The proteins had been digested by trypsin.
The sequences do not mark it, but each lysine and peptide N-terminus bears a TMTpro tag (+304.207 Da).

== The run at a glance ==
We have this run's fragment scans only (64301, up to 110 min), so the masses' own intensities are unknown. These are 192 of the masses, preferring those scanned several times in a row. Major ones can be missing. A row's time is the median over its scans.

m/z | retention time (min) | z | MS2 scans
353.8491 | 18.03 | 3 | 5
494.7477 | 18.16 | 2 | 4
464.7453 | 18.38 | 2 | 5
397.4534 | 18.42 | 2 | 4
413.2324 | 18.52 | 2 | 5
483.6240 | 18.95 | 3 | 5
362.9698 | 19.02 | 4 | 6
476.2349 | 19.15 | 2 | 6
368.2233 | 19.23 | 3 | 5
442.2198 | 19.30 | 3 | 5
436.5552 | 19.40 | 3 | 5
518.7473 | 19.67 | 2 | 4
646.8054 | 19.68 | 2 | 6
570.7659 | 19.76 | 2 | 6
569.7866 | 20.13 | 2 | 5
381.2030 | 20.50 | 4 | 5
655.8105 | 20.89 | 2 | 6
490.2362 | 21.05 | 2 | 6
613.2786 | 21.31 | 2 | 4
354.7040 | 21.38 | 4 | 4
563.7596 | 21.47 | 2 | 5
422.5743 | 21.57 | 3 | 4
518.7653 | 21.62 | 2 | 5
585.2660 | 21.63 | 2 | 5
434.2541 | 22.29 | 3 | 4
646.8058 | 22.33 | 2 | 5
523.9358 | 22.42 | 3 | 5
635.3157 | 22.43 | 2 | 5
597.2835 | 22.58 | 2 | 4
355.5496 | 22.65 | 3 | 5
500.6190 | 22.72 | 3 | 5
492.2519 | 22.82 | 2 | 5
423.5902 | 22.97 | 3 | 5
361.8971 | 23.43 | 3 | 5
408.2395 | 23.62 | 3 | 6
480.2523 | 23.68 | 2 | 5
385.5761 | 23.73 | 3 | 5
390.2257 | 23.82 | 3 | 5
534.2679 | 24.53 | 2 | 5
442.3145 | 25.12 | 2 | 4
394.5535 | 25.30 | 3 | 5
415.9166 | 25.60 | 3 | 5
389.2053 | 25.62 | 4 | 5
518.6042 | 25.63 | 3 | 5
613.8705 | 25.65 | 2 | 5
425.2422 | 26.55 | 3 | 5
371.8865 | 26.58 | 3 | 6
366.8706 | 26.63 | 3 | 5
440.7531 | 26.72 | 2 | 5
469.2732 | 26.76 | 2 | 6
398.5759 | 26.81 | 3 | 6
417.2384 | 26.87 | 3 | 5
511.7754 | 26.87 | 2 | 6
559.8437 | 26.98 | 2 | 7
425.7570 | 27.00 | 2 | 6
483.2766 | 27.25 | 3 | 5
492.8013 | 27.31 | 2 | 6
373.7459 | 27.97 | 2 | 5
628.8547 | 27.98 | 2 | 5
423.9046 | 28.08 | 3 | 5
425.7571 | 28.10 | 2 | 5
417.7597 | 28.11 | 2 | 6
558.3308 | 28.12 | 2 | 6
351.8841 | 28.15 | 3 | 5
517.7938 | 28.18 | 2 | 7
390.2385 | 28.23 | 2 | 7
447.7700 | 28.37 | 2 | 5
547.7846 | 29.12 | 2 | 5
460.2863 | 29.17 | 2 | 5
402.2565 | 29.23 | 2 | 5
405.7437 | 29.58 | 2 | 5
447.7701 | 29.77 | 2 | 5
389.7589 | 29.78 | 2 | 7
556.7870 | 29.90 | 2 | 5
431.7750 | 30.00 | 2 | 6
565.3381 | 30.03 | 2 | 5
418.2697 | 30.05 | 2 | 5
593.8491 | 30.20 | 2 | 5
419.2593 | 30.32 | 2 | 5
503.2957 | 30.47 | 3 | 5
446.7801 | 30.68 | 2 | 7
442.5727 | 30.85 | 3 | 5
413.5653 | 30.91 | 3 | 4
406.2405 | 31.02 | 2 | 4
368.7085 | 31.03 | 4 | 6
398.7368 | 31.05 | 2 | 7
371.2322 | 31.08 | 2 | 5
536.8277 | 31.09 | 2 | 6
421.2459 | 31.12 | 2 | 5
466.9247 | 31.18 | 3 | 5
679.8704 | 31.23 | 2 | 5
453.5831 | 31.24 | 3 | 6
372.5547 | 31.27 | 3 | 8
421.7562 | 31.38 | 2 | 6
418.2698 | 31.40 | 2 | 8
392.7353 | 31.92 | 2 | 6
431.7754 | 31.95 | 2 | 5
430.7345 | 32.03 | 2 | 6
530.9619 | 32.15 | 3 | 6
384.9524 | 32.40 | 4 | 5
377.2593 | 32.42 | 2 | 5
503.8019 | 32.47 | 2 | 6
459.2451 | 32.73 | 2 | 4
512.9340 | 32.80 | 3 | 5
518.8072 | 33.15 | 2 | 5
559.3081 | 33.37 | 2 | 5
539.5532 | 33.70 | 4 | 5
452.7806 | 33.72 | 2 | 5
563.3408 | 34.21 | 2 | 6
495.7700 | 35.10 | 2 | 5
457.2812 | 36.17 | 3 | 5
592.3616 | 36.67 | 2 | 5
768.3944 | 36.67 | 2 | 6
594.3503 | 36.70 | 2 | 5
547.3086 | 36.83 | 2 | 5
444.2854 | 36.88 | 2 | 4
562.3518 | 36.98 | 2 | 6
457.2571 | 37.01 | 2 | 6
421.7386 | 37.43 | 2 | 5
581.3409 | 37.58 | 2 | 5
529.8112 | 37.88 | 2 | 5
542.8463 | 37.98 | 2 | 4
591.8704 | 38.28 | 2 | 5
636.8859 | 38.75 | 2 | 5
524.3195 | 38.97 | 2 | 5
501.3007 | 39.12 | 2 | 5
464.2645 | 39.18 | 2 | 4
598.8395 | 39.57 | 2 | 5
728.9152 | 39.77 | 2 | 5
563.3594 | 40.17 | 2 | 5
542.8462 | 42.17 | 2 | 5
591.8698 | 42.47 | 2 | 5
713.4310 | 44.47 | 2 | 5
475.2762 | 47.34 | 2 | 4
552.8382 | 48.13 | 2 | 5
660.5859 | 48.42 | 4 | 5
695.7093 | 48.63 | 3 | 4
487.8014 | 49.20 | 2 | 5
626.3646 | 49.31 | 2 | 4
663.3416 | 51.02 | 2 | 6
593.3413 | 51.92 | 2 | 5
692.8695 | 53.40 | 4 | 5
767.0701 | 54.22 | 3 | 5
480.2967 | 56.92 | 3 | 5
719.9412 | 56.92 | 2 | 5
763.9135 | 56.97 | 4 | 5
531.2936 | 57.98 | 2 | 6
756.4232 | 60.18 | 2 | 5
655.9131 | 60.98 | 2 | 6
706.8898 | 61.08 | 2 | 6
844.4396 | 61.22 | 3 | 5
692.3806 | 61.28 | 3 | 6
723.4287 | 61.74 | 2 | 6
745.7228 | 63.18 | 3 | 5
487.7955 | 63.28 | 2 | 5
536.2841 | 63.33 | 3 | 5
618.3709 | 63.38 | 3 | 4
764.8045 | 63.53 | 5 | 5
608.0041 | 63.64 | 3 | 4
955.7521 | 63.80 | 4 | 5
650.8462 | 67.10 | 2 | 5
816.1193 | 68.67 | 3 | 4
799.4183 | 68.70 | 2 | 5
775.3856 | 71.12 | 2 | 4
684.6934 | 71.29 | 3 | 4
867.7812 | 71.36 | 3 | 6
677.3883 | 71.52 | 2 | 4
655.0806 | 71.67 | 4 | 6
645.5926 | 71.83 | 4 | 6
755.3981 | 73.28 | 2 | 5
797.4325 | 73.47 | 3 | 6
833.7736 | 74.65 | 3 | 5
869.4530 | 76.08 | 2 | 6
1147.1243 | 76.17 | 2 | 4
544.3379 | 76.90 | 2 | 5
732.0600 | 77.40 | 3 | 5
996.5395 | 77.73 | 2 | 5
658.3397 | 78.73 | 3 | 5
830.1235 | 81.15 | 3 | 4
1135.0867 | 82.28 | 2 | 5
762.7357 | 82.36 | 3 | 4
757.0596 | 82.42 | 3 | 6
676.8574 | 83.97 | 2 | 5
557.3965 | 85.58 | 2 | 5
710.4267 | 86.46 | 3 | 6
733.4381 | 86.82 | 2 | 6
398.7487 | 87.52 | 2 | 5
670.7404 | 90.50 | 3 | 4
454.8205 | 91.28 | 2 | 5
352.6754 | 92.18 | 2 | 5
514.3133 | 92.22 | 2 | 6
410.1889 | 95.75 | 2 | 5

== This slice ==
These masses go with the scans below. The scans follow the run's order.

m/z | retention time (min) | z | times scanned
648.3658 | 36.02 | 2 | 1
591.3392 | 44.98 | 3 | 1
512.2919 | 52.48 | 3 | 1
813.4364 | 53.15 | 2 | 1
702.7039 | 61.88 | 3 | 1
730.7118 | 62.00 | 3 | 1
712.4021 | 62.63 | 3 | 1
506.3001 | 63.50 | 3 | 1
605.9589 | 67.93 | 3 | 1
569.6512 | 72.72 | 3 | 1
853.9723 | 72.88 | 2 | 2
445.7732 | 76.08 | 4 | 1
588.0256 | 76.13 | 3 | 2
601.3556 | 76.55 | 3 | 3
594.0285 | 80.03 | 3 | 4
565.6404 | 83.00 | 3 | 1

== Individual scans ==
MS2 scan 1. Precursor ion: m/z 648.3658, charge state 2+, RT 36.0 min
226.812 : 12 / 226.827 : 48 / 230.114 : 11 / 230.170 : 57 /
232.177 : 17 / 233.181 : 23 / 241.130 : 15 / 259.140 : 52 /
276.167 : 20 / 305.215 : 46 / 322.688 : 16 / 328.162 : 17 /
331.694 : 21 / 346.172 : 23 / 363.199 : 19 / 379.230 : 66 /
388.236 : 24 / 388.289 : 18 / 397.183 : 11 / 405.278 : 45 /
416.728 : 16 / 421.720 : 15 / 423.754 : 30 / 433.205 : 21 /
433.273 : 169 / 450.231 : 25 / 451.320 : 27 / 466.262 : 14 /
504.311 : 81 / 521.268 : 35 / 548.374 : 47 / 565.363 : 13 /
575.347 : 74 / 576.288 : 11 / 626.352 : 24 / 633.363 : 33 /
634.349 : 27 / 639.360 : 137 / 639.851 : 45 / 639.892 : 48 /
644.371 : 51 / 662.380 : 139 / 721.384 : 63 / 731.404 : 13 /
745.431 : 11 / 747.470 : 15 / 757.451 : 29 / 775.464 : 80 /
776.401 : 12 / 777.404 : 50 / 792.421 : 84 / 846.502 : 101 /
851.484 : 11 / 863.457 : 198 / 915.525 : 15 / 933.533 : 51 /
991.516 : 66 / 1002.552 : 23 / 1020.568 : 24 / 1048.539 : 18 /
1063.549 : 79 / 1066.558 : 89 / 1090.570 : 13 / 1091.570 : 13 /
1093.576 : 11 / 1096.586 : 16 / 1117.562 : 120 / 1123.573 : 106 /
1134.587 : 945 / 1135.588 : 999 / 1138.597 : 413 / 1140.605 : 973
Rank 1: QAASLASSTR 0.99
Fragment ions: y2 = 276.167, y3 = 363.199, y4 = 450.231, y5 = 521.268, y6 = 634.349, y7 = 721.384, y8 = 792.421, y9 = 863.457, b1 = 433.273, b2 = 504.311, b3 = 575.347, b4 = 662.380, b5 = 775.464, b6 = 846.502, b7 = 933.533, b8 = 1020.568, y2-NH3 = 259.140, y3-NH3 = 346.172, y4-NH3 = 433.205, b4-H2O = 644.371, b5-H2O = 757.451, b7-H2O = 915.525, b8-H2O = 1002.552, a1 = 405.278, a5 = 747.470, parent-H2O++ = 639.360, parent-NH3++ = 639.851, int(AAS) = 230.114, intact tag = 305.215

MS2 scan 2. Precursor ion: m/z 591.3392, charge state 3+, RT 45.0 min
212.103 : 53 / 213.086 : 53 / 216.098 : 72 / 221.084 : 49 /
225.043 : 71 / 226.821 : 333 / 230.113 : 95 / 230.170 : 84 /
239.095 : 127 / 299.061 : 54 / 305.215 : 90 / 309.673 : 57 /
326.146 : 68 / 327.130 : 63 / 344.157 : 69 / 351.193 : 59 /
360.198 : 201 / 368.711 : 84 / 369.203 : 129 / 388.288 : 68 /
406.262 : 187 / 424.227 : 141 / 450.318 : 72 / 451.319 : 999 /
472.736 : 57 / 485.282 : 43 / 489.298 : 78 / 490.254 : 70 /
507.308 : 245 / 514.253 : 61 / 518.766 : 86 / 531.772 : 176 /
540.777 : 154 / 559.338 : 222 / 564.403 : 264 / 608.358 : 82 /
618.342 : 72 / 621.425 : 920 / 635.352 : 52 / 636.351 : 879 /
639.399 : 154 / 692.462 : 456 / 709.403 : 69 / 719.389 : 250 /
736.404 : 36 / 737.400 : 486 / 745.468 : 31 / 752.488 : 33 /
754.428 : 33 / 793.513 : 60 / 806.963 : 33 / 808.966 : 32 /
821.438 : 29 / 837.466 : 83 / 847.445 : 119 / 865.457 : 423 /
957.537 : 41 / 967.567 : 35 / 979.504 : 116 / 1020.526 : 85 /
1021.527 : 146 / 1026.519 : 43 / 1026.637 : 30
Rank 1: TTETQNTAGLK 0.99
Fragment ions: y1 = 451.319, y2 = 564.403, y3 = 621.425, y4 = 692.462, y5 = 793.513, b1 = 406.262, b2 = 507.308, b3 = 636.351, b4 = 737.400, b5 = 865.457, b6 = 979.504, b2-H2O = 489.298, b3-H2O = 618.342, b4-H2O = 719.389, b5-H2O = 847.445, a3 = 608.358, a4 = 709.403, a5 = 837.466, int(TQ-H2O) = 212.103, int(NT) = 216.098, int(TQ) = 230.113, int(TQN-H2O) = 326.146, int(TQN) = 344.157, intact tag = 305.215

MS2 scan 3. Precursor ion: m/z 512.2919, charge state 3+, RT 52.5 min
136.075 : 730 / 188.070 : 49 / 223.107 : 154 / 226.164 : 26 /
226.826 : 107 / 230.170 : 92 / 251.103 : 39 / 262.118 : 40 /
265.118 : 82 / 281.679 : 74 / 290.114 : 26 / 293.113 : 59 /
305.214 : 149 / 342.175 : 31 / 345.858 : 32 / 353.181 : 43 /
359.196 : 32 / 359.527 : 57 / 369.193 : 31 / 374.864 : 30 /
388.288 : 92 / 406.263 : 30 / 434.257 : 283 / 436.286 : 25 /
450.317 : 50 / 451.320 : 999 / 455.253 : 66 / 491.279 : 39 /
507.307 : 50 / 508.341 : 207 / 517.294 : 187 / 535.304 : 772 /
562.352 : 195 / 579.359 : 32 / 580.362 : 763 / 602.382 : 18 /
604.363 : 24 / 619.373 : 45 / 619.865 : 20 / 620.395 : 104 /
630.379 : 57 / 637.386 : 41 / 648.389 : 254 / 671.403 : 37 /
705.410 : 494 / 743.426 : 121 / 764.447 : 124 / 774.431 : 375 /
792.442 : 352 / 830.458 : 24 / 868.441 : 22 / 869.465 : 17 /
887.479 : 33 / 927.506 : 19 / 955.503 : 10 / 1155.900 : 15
Rank 1: ETLGSYEK 0.99
Fragment ions: y1 = 451.320, y1++ = 226.164, y2 = 580.362, y3 = 743.426, y4 = 830.458, y5 = 887.479, b1 = 434.257, b2 = 535.304, b3 = 648.389, b4 = 705.410, b5 = 792.442, b6 = 955.503, y2-H2O = 562.352, y2-H2O++ = 281.679, y5-H2O = 869.465, b2-H2O = 517.294, b3-H2O = 630.379, b5-H2O = 774.431, a1 = 406.263, a2 = 507.307, a3 = 620.395, a5 = 764.447, a6 = 927.506, int(SY-CO) = 223.107, int(SY) = 251.103, int(YE-CO) = 265.118, int(YE) = 293.113, Imm-Y = 136.075, intact tag = 305.214

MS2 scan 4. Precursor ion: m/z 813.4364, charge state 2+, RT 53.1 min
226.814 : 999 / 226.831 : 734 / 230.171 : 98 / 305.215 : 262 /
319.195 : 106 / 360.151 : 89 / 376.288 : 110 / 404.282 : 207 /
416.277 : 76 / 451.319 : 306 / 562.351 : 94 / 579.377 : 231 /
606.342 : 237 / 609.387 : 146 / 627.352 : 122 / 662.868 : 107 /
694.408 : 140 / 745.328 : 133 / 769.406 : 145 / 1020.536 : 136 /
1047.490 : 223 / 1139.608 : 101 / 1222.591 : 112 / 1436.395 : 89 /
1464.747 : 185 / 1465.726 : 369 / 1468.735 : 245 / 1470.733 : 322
Rank 1: VSDYYDQK 0.99
Fragment ions: y1 = 451.319, y2 = 579.377, y3 = 694.408, y5 = 1020.536, y7 = 1222.591, b1 = 404.282, b3 = 606.342, b4 = 769.406, b6 = 1047.490, y2-NH3 = 562.351, a1 = 376.288, intact tag = 305.215

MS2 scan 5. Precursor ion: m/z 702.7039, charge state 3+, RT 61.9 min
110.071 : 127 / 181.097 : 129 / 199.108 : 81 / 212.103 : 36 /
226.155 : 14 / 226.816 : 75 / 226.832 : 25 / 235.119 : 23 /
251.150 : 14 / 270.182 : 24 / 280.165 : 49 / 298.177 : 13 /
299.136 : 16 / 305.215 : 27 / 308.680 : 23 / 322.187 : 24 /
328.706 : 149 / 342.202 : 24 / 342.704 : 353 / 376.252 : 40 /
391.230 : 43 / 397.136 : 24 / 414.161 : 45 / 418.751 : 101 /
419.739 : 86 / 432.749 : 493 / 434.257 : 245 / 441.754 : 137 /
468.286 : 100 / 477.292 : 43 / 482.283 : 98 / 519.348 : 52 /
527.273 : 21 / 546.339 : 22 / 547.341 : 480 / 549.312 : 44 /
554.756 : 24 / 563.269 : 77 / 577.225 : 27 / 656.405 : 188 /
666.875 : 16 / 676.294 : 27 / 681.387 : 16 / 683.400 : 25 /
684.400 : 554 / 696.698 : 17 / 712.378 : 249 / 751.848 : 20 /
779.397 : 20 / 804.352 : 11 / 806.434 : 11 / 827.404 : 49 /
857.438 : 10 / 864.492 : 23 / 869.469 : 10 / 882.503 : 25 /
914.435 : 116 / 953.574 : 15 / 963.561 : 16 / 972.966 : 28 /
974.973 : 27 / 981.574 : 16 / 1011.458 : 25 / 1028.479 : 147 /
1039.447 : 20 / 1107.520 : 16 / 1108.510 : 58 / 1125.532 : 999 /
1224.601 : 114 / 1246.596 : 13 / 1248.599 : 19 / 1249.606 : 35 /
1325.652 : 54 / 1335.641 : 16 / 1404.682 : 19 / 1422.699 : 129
Rank 1: ELHPTVPNSDYVQFR 0.99
Fragment ions: y2 = 322.187, y4 = 549.312, y5 = 712.378, y6 = 827.404, y7 = 914.435, y8 = 1028.479, y9 = 1125.532, y9++ = 563.269, y10 = 1224.601, y11 = 1325.652, y12 = 1422.699, b1 = 434.257, b2 = 547.341, b3 = 684.400, b3++ = 342.704, b4++ = 391.230, b5 = 882.503, b5++ = 441.754, b6 = 981.574, b11++ = 779.397, y8-NH3 = 1011.458, y9-H2O = 1107.520, y9-NH3 = 1108.510, y9-NH3++ = 554.756, y12-H2O = 1404.682, b5-H2O = 864.492, b5-H2O++ = 432.749, b6-H2O = 963.561, b6-H2O++ = 482.283, a2 = 519.348, a3 = 656.405, a6 = 953.574, parent-H2O+++ = 696.698, int(PT-H2O) = 181.097, int(PT) = 199.108, int(PN) = 212.103, int(HP) = 235.119, int(LH) = 251.150, int(PTV-H2O) = 280.165, int(PTV) = 298.177, int(PNS) = 299.136, int(PNSD) = 414.161, int(PNSDY) = 577.225, int(PNSDYV) = 676.294, Imm-H = 110.071, intact tag = 305.215

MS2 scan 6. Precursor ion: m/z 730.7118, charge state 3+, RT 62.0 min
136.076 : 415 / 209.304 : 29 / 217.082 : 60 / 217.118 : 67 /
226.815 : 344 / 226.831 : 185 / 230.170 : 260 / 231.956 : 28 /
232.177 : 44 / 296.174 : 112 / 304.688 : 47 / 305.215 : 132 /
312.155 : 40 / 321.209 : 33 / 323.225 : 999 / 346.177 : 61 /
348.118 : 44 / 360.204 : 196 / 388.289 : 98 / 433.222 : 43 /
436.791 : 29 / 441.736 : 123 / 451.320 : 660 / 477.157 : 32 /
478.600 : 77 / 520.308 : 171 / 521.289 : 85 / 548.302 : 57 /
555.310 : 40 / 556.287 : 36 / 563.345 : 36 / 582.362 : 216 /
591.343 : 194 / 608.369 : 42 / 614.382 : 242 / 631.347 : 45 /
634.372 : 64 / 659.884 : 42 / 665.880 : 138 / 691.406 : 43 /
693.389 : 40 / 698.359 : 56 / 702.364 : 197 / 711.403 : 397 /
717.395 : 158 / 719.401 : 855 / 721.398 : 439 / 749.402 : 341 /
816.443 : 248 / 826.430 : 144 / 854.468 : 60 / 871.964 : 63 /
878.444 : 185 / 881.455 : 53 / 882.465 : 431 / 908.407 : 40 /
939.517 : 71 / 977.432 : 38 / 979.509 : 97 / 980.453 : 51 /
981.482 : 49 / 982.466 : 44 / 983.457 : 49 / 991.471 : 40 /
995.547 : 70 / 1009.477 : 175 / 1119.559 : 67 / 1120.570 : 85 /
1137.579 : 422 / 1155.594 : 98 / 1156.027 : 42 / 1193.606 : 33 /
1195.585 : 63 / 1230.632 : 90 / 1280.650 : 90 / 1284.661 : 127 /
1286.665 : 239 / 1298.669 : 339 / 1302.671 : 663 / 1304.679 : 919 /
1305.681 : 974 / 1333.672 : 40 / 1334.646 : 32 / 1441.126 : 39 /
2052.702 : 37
Rank 1: TNAQYISEYSDYK 0.99
Fragment ions: y1 = 451.320, y2 = 614.382, y4 = 816.443, y5 = 979.509, y7 = 1195.585, b2 = 520.308, b3 = 591.343, b4 = 719.401, b5 = 882.465, b6 = 995.547, y3-H2O = 711.403, b8-H2O = 1193.606, a3 = 563.345, a4 = 691.406, a5 = 854.468, Imm-Y = 136.076, intact tag = 305.215

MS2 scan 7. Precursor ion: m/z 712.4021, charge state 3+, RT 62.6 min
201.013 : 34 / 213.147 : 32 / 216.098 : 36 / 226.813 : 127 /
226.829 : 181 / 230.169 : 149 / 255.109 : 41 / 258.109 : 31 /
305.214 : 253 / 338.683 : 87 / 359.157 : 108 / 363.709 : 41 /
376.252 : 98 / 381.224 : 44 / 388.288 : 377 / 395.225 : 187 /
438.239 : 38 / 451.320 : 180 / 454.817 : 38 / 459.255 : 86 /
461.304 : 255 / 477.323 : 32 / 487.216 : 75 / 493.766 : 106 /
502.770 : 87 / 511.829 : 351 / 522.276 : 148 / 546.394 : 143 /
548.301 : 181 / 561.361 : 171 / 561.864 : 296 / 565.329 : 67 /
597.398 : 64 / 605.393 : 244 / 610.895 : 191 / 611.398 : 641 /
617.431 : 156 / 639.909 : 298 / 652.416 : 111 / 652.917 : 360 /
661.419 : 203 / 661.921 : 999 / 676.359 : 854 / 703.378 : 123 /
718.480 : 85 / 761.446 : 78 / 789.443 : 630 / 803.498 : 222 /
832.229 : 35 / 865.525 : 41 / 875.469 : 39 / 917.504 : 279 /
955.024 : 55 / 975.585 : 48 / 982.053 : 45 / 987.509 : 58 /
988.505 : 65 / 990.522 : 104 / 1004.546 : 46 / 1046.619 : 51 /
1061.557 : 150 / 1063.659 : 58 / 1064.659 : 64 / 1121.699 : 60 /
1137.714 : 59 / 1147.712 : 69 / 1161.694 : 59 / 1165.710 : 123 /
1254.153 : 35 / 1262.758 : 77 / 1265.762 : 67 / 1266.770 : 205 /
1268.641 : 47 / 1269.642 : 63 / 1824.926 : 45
Rank 1: AGDQIQSGVDAAIKPG 0.99
Fragment ions: y3 = 605.393, y4 = 718.480, y7 = 975.585, b1 = 376.252, b3 = 548.301, b4 = 676.359, b5 = 789.443, b6 = 917.504, b7 = 1004.546, b8 = 1061.557, b14++ = 982.053, b7-NH3 = 987.509, a5 = 761.446, int(DAA) = 258.109, int(SGVD) = 359.157, int(AIK) = 617.431, intact tag = 305.214, b7-NH3 isotope = 988.505

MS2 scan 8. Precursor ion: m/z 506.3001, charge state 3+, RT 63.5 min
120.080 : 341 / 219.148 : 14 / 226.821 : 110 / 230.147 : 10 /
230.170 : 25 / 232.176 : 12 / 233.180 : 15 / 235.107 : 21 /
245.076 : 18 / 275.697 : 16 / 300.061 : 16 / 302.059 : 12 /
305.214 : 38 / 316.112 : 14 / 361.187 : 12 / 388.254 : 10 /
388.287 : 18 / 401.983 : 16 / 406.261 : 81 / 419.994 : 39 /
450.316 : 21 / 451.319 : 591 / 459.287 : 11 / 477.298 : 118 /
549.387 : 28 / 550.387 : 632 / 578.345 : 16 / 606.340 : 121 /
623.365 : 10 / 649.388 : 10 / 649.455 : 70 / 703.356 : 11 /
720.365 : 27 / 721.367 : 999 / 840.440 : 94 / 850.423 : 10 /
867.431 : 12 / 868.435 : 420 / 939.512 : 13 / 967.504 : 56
Rank 1: TAEDFVVK 0.99
Fragment ions: y1 = 451.319, y2 = 550.387, y2++ = 275.697, y3 = 649.455, b1 = 406.261, b2 = 477.298, b3 = 606.340, b4 = 721.367, b5 = 868.435, b6 = 967.504, b2-H2O = 459.287, b4-H2O = 703.356, b5-H2O = 850.423, a3 = 578.345, a5 = 840.440, a6 = 939.512, int(ED) = 245.076, int(AED) = 316.112, Imm-F = 120.080, intact tag = 305.214

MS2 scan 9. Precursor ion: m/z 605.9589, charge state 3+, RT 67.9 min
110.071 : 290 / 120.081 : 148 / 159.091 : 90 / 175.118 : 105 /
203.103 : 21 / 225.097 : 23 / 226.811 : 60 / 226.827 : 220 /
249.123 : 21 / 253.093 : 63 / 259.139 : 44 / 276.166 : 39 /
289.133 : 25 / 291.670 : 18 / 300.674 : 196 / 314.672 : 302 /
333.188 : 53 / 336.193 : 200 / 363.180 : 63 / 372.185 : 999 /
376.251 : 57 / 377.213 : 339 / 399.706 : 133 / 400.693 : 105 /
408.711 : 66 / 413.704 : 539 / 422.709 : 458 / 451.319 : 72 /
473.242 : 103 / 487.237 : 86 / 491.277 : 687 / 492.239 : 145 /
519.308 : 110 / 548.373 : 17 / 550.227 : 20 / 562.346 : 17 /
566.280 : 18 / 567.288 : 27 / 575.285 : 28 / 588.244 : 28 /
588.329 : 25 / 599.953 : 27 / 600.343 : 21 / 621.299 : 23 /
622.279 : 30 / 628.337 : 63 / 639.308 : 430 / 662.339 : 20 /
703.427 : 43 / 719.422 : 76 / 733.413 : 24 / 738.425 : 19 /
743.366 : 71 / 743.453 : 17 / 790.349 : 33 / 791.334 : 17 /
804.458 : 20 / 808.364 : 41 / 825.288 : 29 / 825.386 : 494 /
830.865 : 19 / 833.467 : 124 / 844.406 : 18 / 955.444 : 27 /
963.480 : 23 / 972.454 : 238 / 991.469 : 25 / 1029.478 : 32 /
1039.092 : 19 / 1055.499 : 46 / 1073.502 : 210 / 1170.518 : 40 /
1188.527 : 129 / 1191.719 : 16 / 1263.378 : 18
Rank 1: ADHDTFWFDTTR 0.99
Fragment ions: y1 = 175.118, y2 = 276.166, y3 = 377.213, y4 = 492.239, y5 = 639.308, y6 = 825.386, y7 = 972.454, y8 = 1073.502, y9 = 1188.527, b1 = 376.251, b2 = 491.277, b3 = 628.337, b3++ = 314.672, b4 = 743.366, b4++ = 372.185, b5 = 844.406, b5++ = 422.709, b6 = 991.469, y2-NH3 = 259.139, y5-H2O = 621.299, y5-NH3 = 622.279, y6-NH3 = 808.364, y8-H2O = 1055.499, y9-H2O = 1170.518, b4-H2O++ = 363.180, b5-H2O++ = 413.704, b6-H2O++ = 487.237, a3 = 600.343, a6 = 963.480, parent-H2O+++ = 599.953, int(TT) = 203.103, int(DH-CO) = 225.097, int(TF) = 249.123, int(DH) = 253.093, int(DTFW) = 550.227, Imm-H = 110.071, Imm-F = 120.081, Imm-W = 159.091

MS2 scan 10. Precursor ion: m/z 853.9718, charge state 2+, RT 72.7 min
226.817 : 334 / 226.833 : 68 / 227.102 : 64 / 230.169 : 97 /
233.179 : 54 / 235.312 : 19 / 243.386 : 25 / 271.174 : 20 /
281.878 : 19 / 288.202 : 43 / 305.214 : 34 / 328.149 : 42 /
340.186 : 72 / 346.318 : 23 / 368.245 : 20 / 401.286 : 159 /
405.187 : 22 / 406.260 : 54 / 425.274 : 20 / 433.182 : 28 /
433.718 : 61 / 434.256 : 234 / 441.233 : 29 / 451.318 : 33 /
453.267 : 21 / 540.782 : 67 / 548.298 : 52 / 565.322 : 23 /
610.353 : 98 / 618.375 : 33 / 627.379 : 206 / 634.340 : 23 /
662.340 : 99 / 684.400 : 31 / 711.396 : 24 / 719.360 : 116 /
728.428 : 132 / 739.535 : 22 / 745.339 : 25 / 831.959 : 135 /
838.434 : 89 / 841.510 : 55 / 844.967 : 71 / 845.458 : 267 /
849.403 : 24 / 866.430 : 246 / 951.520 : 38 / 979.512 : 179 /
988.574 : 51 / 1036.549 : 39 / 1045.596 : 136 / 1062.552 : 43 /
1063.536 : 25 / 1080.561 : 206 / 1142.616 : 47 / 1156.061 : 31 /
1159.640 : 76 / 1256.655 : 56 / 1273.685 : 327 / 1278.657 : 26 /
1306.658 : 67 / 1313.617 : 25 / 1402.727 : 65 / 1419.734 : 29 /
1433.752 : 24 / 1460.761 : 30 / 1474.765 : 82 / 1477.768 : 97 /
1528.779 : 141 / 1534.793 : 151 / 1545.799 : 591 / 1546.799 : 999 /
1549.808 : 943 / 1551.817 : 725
Rank 1: ENNGFITPEIIR 0.99
Fragment ions: y2 = 288.202, y3 = 401.286, y5 = 627.379, y6 = 728.428, y7 = 841.510, y8 = 988.574, y9 = 1045.596, y10 = 1159.640, y11 = 1273.685, b1 = 434.256, b2 = 548.298, b3 = 662.340, b4 = 719.360, b5 = 866.430, b6 = 979.512, b7 = 1080.561, b9 = 1306.658, b10 = 1419.734, y2-NH3 = 271.174, y5-NH3 = 610.353, y6-NH3 = 711.396, y10-NH3 = 1142.616, y11-NH3 = 1256.655, b5-NH3 = 849.403, b7-H2O = 1062.552, b7-NH3 = 1063.536, a1 = 406.260, a3 = 634.340, a5 = 838.434, a6 = 951.520, a9 = 1278.657, parent-H2O++ = 844.967, parent-NH3++ = 845.458, int(TPE) = 328.149, int(PEI) = 340.186, int(NNGF) = 433.182, int(ITPE) = 441.233, int(PEII) = 453.267, intact tag = 305.214

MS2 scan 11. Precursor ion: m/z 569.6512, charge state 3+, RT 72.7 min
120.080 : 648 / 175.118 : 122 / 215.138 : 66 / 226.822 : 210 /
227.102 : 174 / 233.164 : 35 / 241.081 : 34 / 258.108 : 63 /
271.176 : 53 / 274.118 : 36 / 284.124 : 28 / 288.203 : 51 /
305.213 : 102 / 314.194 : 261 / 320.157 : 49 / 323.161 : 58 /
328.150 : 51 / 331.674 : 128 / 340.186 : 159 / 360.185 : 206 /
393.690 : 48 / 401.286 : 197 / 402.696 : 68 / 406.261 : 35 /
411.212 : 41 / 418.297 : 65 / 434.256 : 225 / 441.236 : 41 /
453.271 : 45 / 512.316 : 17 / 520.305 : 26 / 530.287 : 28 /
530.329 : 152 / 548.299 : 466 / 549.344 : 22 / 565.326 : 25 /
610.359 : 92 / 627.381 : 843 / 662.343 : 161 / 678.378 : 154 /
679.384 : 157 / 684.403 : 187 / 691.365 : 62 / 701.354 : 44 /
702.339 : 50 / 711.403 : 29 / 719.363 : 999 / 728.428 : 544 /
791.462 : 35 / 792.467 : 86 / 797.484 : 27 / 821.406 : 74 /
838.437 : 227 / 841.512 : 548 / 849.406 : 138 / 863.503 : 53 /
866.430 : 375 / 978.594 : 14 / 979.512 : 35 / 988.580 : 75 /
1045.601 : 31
The same neutral mass as scan 10, at another charge and at about the same time. Shared peaks include scan 10's b6, y2, y3, y5, y6, y7, y8 and y9.
Rank 1: ENNGFITPEIIR 0.99
Fragment ions: y1 = 175.118, y2 = 288.203, y3 = 401.286, y4 = 530.329, y5 = 627.381, y5++ = 314.194, y6 = 728.428, y7 = 841.512, y8 = 988.580, y9 = 1045.601, b1 = 434.256, b2 = 548.299, b3 = 662.343, b4 = 719.363, b5 = 866.430, b6 = 979.512, y2-NH3 = 271.176, y4-H2O = 512.316, y5-NH3 = 610.359, y6-NH3 = 711.403, b2-H2O = 530.287, b4-H2O = 701.354, b4-NH3 = 702.339, b5-NH3 = 849.406, a1 = 406.261, a2 = 520.305, a4 = 691.365, a5 = 838.437, int(IT) = 215.138, int(PE) = 227.102, int(TPE) = 328.150, int(PEI) = 340.186, int(ITPE) = 441.236, int(PEII) = 453.271, Imm-F = 120.080, intact tag = 305.213

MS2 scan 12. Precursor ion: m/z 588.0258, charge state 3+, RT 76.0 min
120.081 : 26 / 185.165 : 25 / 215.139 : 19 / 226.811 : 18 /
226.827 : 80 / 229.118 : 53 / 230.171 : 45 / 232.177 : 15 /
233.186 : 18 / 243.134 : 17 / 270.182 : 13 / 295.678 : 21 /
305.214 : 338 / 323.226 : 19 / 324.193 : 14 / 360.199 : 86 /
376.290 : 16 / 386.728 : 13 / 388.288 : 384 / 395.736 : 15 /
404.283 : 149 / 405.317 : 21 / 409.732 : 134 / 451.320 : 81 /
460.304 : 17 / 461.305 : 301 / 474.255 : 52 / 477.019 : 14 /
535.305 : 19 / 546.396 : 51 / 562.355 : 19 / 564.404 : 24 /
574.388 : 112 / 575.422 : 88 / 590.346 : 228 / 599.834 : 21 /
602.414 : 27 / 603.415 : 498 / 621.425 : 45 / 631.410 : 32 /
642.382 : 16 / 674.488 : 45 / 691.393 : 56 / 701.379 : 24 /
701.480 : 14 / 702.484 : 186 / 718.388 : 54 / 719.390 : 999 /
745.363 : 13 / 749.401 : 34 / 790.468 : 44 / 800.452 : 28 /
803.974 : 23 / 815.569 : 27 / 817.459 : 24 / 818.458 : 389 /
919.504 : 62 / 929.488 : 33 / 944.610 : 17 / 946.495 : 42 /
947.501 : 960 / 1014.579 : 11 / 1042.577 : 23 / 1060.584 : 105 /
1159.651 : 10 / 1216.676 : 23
Rank 1: no confident match

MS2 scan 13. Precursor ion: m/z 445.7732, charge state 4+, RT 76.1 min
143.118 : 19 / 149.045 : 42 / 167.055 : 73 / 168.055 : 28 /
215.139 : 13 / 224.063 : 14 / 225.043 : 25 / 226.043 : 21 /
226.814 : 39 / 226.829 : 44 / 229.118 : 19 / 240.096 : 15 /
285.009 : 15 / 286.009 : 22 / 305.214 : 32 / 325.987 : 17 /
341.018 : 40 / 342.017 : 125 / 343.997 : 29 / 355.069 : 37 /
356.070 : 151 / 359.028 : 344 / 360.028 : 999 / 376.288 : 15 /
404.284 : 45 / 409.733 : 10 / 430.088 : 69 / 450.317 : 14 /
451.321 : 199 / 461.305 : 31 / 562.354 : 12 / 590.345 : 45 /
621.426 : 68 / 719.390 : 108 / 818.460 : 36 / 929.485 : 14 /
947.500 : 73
Rank 1: VGEEVEIVGIK 0.99
Fragment ions: y1 = 451.321, y3 = 621.426, b1 = 404.284, b2 = 461.305, b3 = 590.345, b4 = 719.390, b5 = 818.460, b6 = 947.500, b6-H2O = 929.485, a1 = 376.288, a3 = 562.354, intact tag = 305.214

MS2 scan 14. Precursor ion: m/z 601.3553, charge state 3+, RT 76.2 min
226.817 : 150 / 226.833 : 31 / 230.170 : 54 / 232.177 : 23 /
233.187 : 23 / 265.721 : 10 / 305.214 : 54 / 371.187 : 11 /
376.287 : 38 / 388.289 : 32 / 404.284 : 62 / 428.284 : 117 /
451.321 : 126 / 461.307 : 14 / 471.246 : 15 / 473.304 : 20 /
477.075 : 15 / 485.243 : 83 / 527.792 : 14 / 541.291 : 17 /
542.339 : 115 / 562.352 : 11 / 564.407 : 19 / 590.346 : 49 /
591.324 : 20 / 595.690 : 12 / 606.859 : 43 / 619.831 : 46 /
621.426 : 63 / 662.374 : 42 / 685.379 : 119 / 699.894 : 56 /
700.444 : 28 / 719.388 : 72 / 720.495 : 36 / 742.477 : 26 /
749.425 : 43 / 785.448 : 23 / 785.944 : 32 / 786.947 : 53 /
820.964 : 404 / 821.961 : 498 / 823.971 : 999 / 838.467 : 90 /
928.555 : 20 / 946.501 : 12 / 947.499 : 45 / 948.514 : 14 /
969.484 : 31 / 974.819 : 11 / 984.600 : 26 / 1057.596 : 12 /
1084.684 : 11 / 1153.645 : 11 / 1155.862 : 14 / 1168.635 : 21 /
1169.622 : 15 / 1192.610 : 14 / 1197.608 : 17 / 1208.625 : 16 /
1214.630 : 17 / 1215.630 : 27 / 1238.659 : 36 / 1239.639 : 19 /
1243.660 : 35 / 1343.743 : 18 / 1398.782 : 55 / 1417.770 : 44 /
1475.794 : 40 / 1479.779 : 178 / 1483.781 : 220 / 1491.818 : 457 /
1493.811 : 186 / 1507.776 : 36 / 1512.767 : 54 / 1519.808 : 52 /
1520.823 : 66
Against scan 13, this peptide measures about 21.98 Da heavier. The peaks in common include scan 13's b1, b2, b3, b4, y1 and y3. Moved by the same mass: scan 13's b6 to 969.484.
Rank 1: VGEEVEIVGIK + a sodium ion in place of a proton (+21.982 Da) (site open) 0.90
Fragment ions: y1 = 451.321, y2 = 564.407, y3 = 621.426, y4 = 720.495, y6 = 984.600, y7++ = 542.339, y8++ = 606.859, y10 = 1398.782, y10++ = 699.894, b1 = 404.284, b2 = 461.307, b3 = 590.346, b4 = 719.388, b6 = 969.484, b9 = 1238.659, y9-H2O++ = 662.374, a1 = 376.287, a3 = 562.352, intact tag = 305.214

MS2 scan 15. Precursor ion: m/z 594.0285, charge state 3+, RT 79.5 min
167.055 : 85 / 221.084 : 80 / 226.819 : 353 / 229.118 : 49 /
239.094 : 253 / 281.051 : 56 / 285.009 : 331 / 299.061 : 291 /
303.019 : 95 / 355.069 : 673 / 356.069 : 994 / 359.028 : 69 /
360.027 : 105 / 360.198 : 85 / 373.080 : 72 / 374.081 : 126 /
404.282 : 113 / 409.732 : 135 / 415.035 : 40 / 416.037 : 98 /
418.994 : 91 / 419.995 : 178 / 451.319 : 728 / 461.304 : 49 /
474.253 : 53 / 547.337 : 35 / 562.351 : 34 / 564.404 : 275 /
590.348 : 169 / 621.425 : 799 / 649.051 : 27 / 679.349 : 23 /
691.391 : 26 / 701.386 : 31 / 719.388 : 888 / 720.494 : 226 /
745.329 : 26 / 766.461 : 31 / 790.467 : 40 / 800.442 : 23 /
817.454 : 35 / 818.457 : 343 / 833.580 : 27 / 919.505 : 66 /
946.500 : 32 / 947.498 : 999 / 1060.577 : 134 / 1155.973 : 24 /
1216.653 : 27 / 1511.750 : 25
Same neutral mass as scan 13, at another charge, but 3 min later. Recurring here: scan 13's b1, b2, b3, b4, b5, b6, y1 and y3.
Rank 1: VGEEVEIVGIK 0.99
Fragment ions: y1 = 451.319, y2 = 564.404, y3 = 621.425, y4 = 720.494, y5 = 833.580, b1 = 404.282, b2 = 461.304, b3 = 590.348, b4 = 719.388, b5 = 818.457, b6 = 947.498, b7 = 1060.577, b5-H2O = 800.442, a3 = 562.351, a4 = 691.391, a5 = 790.467, a6 = 919.505, int(EV) = 229.118

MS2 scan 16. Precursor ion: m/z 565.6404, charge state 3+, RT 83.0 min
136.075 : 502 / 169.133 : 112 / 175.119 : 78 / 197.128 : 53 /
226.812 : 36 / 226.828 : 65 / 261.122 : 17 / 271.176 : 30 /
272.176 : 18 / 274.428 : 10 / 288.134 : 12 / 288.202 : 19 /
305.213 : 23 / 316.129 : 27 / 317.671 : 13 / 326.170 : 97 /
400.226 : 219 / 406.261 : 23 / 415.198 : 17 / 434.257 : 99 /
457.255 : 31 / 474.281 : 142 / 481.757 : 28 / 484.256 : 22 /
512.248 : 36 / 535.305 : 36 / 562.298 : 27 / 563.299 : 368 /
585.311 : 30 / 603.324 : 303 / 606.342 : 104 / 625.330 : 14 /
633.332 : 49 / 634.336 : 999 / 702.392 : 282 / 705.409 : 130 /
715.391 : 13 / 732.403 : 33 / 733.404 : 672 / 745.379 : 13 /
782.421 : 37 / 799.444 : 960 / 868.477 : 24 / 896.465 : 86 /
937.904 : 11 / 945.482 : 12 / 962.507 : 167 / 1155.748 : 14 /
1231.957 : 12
Rank 1: EEAVYPVEWLR 0.99
Fragment ions: y1 = 175.119, y2 = 288.202, y3 = 474.281, y4 = 603.324, y5 = 702.392, y6 = 799.444, y6++ = 400.226, y7 = 962.507, y7++ = 481.757, b1 = 434.257, b2 = 563.299, b3 = 634.336, b4 = 733.404, b5 = 896.465, y2-NH3 = 271.176, y3-NH3 = 457.255, y4-H2O = 585.311, y6-NH3 = 782.421, y7-NH3 = 945.482, b4-H2O = 715.391, a1 = 406.261, a2 = 535.305, a3 = 606.342, a4 = 705.409, a5 = 868.477, int(PV-CO) = 169.133, int(PV) = 197.128, int(YP) = 261.122, int(EW-CO) = 288.134, int(EW) = 316.129, int(PVE) = 326.170, int(VEW) = 415.198, int(PVEW) = 512.248, int(PVEWL) = 625.330, Imm-Y = 136.075, intact tag = 305.213

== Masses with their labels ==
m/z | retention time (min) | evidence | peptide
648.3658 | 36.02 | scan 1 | QAASLASSTR
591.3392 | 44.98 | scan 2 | TTETQNTAGLK
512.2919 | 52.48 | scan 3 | ETLGSYEK
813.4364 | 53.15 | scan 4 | VSDYYDQK
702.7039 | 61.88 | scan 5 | ELHPTVPNSDYVQFR
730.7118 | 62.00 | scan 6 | TNAQYISEYSDYK
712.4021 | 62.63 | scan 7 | AGDQIQSGVDAAIKPG
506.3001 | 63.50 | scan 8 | TAEDFVVK
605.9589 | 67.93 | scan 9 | ADHDTFWFDTTR
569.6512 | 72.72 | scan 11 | ENNGFITPEIIR
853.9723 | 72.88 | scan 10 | ENNGFITPEIIR
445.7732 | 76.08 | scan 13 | VGEEVEIVGIK
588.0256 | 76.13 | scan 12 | no label
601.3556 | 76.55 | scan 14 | VGEEVEIVGIK and a sodium ion in place of a proton (+21.982 Da), position not fixed by the fragments
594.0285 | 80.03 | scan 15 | VGEEVEIVGIK
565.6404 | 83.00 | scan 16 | EEAVYPVEWLR